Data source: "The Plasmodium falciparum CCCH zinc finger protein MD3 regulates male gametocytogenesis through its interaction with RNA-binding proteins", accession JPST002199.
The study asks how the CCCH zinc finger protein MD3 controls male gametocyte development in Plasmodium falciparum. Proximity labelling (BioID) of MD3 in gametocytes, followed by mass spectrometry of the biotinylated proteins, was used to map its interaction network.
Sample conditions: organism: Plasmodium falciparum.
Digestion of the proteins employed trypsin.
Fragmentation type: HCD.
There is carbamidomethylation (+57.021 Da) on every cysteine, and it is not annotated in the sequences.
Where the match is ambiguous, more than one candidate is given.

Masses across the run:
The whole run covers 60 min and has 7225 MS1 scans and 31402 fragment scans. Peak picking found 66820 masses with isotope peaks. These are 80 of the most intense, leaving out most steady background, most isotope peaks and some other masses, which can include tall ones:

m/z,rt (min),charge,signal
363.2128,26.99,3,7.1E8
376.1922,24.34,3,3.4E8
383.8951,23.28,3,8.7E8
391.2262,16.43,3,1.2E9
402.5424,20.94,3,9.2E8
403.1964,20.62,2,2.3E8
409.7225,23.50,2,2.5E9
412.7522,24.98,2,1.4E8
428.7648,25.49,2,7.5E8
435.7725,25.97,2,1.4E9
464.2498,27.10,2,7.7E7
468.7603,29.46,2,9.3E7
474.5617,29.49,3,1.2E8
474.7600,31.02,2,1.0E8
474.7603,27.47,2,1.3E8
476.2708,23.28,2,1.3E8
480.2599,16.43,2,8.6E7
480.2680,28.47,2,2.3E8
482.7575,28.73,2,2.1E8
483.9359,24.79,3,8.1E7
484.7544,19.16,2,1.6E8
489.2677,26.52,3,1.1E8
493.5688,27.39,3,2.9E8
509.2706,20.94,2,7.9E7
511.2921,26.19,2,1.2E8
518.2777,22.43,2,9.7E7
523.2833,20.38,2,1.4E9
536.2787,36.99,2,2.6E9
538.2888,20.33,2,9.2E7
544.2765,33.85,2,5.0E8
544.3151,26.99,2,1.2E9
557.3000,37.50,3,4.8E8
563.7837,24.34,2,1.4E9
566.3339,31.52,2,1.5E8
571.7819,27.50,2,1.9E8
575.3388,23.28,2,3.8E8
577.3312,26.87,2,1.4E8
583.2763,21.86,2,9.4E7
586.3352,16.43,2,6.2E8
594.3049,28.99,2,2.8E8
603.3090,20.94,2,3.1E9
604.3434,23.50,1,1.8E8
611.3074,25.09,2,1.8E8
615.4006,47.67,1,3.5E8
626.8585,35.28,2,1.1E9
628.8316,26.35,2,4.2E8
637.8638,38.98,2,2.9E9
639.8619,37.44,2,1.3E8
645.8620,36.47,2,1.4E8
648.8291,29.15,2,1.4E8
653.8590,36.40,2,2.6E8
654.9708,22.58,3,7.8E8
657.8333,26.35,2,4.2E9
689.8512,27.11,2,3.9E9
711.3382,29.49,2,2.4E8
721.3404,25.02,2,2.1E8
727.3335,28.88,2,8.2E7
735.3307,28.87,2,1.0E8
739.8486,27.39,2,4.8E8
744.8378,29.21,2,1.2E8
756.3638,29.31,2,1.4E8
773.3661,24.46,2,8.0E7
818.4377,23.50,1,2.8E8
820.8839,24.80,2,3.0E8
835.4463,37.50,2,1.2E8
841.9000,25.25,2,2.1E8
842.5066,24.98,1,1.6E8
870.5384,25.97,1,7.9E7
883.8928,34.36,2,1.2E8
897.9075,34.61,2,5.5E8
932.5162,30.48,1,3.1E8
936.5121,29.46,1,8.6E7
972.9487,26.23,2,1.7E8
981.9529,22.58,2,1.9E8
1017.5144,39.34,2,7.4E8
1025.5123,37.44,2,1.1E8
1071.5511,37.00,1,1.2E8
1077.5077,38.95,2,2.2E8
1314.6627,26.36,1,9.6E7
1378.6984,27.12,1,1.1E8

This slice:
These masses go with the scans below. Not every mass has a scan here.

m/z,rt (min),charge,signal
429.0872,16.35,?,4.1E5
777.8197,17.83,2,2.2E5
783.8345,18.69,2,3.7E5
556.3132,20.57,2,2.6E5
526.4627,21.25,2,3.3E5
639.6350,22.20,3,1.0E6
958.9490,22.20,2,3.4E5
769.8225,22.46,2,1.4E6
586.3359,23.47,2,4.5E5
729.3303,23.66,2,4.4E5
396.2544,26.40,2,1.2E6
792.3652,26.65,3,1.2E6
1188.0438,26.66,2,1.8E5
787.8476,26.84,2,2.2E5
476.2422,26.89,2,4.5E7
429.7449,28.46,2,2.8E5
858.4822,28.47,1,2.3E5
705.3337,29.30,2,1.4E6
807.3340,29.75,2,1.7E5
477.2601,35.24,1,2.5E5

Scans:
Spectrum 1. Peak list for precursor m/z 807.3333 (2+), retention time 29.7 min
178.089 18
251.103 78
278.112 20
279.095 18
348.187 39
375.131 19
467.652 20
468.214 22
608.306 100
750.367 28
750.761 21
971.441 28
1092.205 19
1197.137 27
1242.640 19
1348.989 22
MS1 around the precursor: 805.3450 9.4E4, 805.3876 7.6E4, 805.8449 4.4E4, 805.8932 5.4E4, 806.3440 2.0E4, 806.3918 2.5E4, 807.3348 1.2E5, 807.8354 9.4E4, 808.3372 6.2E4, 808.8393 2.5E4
Peptide: DYNSYMTMPYSNK
Assignment confidence: high
Labelled peaks:
- a2, 251.103
- int. YN, 278.112
- b2, 279.095
- y3, 348.187
- b3-H2O, 375.131
- y5, 608.306
- y8, 971.441

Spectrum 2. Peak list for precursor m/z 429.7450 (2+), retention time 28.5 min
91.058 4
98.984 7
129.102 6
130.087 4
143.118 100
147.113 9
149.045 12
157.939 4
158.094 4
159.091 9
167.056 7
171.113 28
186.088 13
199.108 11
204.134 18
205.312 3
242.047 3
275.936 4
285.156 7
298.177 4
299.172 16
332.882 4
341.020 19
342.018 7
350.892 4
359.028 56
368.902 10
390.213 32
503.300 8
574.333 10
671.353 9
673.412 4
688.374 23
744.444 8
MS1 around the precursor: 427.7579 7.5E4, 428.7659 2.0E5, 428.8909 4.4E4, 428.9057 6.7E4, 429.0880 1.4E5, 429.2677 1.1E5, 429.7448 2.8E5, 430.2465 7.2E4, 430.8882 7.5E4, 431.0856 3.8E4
Peptide: AVNALWGK
Assignment confidence: very high
Labelled peaks:
- y1-H2O, 129.102
- y1-NH3, 130.087
- a2, 143.118
- y1, 147.113
- imm(W), 159.091
- b2, 171.113
- int. NA, 186.088
- y2, 204.134
- b3, 285.156
- int. NAL, 299.172
- y3, 390.213
- y4, 503.300
- y5, 574.333
- y6-NH3, 671.353
- y6, 688.374

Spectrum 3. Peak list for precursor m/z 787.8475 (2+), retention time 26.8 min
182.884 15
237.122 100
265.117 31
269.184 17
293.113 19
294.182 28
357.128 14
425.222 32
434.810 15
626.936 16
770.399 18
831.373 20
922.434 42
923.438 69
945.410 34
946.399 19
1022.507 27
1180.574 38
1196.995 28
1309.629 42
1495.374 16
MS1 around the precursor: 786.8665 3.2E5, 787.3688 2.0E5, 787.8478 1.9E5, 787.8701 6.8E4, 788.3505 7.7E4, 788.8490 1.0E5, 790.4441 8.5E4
Peptide: SSNNNLNNEYMFK
Assignment confidence: high
Labelled peaks:
- y2, 294.182
- y3, 425.222
- y6, 831.373
- y7, 945.410

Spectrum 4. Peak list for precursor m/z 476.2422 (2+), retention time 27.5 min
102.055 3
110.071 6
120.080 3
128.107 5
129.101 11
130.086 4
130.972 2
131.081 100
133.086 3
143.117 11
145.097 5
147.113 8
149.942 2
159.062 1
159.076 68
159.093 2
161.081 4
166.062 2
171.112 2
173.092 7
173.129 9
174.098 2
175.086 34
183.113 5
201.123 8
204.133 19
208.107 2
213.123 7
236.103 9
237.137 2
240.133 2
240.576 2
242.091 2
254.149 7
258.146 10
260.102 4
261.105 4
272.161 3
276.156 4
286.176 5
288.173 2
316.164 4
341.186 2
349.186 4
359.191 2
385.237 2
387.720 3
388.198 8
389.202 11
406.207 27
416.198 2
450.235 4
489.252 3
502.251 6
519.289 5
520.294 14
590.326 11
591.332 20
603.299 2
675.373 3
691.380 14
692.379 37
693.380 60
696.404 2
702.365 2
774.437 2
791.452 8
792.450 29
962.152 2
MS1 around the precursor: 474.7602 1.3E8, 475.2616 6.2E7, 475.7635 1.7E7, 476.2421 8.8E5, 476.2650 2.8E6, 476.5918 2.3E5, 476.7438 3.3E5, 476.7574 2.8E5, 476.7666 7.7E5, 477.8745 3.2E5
Peptide: CVKKCEK
Assignment confidence: moderate
Labelled peaks:
- imm(E), 102.055
- y1-H2O, 129.101
- y1-NH3, 130.086
- y1, 147.113
- b2-H2O, 242.091
- y2-H2O, 258.146
- b2, 260.102
- y2, 276.156
- y6-NH3^2, 387.720
- b3, 388.198
- y5, 692.379
- y6, 791.452

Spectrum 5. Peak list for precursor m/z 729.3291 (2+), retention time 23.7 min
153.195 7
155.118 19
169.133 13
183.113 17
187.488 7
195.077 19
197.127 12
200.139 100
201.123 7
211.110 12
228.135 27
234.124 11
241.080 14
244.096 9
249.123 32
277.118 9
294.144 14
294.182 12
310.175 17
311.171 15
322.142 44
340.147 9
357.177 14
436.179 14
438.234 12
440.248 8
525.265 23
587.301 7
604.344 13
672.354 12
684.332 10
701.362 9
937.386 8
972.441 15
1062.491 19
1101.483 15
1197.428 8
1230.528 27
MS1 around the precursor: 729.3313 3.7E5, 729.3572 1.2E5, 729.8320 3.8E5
Peptide: NLEENEGFSQYK
Assignment confidence: very high
Labelled peaks:
- a2, 200.139
- b2-NH3, 211.110
- b2, 228.135
- y2, 310.175
- b3-NH3, 340.147
- b3, 357.177
- y3, 438.234
- y4, 525.265
- y8, 972.441
- y9, 1101.483
- y10, 1230.528

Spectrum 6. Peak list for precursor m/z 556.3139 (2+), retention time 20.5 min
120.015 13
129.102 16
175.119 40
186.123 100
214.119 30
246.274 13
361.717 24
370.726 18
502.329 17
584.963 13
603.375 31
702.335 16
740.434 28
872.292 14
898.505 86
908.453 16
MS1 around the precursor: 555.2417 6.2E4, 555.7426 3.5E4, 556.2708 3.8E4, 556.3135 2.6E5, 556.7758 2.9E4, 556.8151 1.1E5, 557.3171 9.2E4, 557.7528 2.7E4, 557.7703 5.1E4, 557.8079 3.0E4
Peptide: NVGTHTTLLR
Assignment confidence: very high
Labelled peaks:
- y1, 175.119
- a2, 186.123
- b2, 214.119
- y6-H2O^2, 361.717
- y6^2, 370.726
- y4, 502.329
- y5, 603.375
- y6, 740.434
- y8, 898.505

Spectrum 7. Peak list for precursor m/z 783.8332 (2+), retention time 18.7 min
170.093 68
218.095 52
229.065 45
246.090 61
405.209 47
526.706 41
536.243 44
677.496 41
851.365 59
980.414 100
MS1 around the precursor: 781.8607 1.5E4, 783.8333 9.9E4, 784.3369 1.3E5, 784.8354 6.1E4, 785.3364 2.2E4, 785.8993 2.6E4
Peptide: NMNNLESNNMSGNK
Assignment confidence: high
Labelled peaks:
- a2, 218.095
- b2-NH3, 229.065
- b2, 246.090
- y4, 405.209
- y5, 536.243
- y8, 851.365
- y9, 980.414

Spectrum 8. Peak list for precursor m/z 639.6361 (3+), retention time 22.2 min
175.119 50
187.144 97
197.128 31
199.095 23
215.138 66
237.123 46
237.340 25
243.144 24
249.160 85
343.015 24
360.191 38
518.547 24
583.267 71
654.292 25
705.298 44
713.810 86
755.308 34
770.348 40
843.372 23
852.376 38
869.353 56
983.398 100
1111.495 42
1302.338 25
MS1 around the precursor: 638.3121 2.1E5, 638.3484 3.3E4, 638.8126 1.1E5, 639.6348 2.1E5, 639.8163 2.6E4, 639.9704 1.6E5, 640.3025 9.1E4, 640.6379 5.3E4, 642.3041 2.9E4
Peptide: LTYISNNKNNGDNYMR
Assignment confidence: very high
Labelled peaks:
- y1, 175.119
- a2, 187.144
- b2-H2O, 197.128
- b2, 215.138
- int. NK, 243.144
- b3-H2O, 360.191
- y4, 583.267
- y12-NH3^2, 705.298
- y12^2, 713.810
- y6, 755.308
- y13^2, 770.348
- y14-NH3^2, 843.372
- y7, 869.353
- y8, 983.398
- y9, 1111.495

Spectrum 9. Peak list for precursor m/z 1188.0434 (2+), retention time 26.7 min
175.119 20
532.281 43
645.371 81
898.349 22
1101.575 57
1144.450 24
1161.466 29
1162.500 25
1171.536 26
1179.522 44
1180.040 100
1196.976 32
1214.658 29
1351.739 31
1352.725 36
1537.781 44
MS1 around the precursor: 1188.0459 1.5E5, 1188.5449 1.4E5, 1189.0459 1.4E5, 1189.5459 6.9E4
Peptide: NSYNNNMGEHINNIDITAGQR
Assignment confidence: high
Labelled peaks:
- y1, 175.119
- y5, 532.281
- y6, 645.371
- y10, 1101.575
- b10, 1161.466
- parent-NH3^2, 1179.522
- y11, 1214.658
- y12, 1351.739
- y14, 1537.781

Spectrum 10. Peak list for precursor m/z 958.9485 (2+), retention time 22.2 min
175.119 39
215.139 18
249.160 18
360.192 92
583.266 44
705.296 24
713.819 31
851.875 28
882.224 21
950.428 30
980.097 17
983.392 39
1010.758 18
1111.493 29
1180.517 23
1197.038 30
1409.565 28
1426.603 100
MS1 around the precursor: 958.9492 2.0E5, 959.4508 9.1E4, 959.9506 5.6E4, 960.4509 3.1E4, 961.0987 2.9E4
The same neutral mass as scan 8, in a different charge state and at about the same time. The peaks in common include that scan's b2, y1, y4, y8, y9 and y12^2.
Peptide: LTYISNNKNNGDNYMR
Assignment confidence: high
Labelled peaks:
- y1, 175.119
- b2, 215.139
- b3-H2O, 360.192
- y4, 583.266
- y12-NH3^2, 705.296
- y12^2, 713.819
- y14^2, 851.875
- parent-NH3^2, 950.428
- y8, 983.392
- y9, 1111.493
- y12-NH3, 1409.565
- y12, 1426.603

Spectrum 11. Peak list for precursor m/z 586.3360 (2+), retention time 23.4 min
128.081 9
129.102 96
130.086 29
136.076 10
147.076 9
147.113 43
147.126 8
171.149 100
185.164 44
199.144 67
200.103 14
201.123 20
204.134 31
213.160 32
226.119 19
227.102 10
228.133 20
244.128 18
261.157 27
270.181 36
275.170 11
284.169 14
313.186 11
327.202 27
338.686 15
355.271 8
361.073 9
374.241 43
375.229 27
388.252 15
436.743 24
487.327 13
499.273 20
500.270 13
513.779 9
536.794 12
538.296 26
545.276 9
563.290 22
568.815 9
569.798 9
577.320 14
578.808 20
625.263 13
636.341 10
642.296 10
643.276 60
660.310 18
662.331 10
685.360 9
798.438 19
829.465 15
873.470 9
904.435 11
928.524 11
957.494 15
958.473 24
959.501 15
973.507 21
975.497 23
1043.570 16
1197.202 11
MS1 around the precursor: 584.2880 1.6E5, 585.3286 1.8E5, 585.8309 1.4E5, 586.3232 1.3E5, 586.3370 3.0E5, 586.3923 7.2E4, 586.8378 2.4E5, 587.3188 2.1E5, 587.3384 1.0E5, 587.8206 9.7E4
Peptide: KDVGGDIILNK
Assignment confidence: very high
Labelled peaks:
- y1-H2O, 129.102
- y1-NH3, 130.086
- y1, 147.113
- b2-H2O, 226.119
- b2-NH3, 227.102
- b2, 244.128
- y2, 261.157
- y3, 374.241
- y4, 487.327
- y10-NH3^2, 513.779
- b7, 685.360
- b8, 798.438
- y8, 829.465
- y10, 1043.570

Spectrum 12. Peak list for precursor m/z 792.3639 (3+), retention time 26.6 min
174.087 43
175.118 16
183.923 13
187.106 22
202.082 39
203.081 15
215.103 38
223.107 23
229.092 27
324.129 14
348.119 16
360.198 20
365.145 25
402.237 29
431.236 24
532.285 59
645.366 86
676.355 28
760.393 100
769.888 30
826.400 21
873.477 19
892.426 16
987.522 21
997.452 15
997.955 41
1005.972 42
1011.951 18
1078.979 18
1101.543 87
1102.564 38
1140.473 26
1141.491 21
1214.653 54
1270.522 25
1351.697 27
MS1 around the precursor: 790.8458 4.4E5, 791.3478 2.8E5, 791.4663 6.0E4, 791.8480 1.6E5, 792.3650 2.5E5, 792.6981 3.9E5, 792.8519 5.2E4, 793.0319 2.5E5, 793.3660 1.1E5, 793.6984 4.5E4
Same neutral mass as scan 9, in a different charge state and at about the same time. The peaks in common include that scan's y1, y5, y6 and y11.
Peptide: NSYNNNMGEHINNIDITAGQR
Assignment confidence: very high
Labelled peaks:
- a2, 174.087
- y1, 175.118
- b2, 202.082
- int. NN, 229.092
- int. GEH, 324.129
- b3-NH3, 348.119
- y3, 360.198
- b3, 365.145
- y4, 431.236
- y5, 532.285
- y6, 645.366
- y12^2, 676.355
- y7, 760.393
- y15-NH3^2, 826.400
- y8, 873.477
- y9, 987.522
- y18-NH3^2, 997.452
- y18^2, 1005.972
- y11, 1214.653
- y12, 1351.697

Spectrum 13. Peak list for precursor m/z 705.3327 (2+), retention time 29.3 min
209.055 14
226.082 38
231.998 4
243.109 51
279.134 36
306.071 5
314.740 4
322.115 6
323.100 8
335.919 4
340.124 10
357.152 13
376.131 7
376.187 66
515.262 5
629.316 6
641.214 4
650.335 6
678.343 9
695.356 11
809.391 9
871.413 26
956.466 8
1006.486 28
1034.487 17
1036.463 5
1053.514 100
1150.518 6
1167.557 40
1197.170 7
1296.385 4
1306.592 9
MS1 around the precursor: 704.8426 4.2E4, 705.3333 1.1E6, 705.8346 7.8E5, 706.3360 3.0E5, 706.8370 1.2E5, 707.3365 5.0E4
Peptide: NQNPFNRYPPY
Assignment confidence: very high
Labelled peaks:
- b2-NH3, 226.082
- b2, 243.109
- y2, 279.134
- b3-NH3, 340.124
- b3, 357.152
- y3, 376.187
- y5, 695.356
- y6, 809.391
- b7, 871.413
- y7, 956.466
- a8, 1006.486
- b8, 1034.487
- y8, 1053.514
- y9, 1167.557

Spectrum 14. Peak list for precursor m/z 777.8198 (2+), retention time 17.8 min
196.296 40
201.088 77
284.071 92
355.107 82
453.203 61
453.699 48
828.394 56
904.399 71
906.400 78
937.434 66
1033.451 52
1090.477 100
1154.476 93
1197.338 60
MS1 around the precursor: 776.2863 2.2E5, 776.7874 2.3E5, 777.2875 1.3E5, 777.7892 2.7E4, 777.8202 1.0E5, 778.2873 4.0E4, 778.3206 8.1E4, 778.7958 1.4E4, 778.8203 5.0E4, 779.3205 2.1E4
Peptide: EAAEGCSTGM(+15.99)CPLR
Assignment confidence: low
Labelled peaks:
- b2, 201.088
- y8, 937.434
- y9-CH4SO, 1033.451
- y10-CH4SO, 1090.477
- y10, 1154.476

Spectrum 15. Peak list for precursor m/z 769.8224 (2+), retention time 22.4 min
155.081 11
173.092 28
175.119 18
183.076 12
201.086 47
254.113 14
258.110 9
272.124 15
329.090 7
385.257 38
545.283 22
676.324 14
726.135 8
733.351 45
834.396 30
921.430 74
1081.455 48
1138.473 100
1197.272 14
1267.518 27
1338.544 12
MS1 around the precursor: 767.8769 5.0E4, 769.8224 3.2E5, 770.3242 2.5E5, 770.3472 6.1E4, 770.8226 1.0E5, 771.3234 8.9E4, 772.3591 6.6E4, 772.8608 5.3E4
Peptide: EAAEGCSTGMCPLR
Assignment confidence: very high
Labelled peaks:
- a2, 173.092
- y1, 175.119
- b2-H2O, 183.076
- b2, 201.086
- b3-H2O, 254.113
- int. AEG, 258.110
- b3, 272.124
- y3, 385.257
- y4, 545.283
- y5, 676.324
- y6, 733.351
- y7, 834.396
- y8, 921.430
- y9, 1081.455
- y10, 1138.473
- y11, 1267.518
- y12, 1338.544

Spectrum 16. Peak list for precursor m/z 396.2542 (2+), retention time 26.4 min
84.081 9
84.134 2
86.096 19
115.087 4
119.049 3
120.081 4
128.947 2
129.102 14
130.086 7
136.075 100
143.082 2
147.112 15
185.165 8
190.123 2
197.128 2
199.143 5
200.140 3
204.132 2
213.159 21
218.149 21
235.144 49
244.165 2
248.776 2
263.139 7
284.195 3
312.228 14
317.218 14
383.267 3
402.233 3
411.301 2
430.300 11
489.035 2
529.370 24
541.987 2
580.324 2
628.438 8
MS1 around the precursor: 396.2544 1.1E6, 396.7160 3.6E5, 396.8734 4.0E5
Peptide: YVVLVAK
Assignment confidence: high
Runners-up: YVVIVAK (very low)
The I/L forms fit the peaks equally well.
Labelled peaks under the best match:
- imm(K-NH3), 84.081
- imm(L/I), 86.096
- y1-H2O, 129.102
- y1-NH3, 130.086
- imm(Y), 136.075
- y1, 147.112
- int. VL-CO, 185.165
- int. VV, 199.143
- y2-H2O, 200.140
- int. VL, 213.159
- y2, 218.149
- a2, 235.144
- b2, 263.139
- int. LVA, 284.195
- int. VVL, 312.228
- y3, 317.218
- int. VLVA, 383.267
- y4, 430.300
- y5, 529.370
- y6, 628.438

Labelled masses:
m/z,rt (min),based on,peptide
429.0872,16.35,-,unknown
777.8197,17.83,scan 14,EAAEGCSTGM(+15.99)CPLR (uncertain)
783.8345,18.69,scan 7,NMNNLESNNMSGNK
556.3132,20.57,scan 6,NVGTHTTLLR
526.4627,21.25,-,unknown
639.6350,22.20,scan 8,LTYISNNKNNGDNYMR
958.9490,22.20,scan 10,LTYISNNKNNGDNYMR
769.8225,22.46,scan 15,EAAEGCSTGMCPLR
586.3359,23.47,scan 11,KDVGGDIILNK
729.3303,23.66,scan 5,NLEENEGFSQYK
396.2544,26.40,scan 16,YVVLVAK
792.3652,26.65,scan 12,NSYNNNMGEHINNIDITAGQR
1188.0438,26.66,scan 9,NSYNNNMGEHINNIDITAGQR
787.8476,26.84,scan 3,SSNNNLNNEYMFK
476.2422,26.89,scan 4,CVKKCEK (uncertain)
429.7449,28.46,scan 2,AVNALWGK
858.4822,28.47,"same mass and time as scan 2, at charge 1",AVNALWGK
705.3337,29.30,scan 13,NQNPFNRYPPY
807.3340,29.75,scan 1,DYNSYMTMPYSNK
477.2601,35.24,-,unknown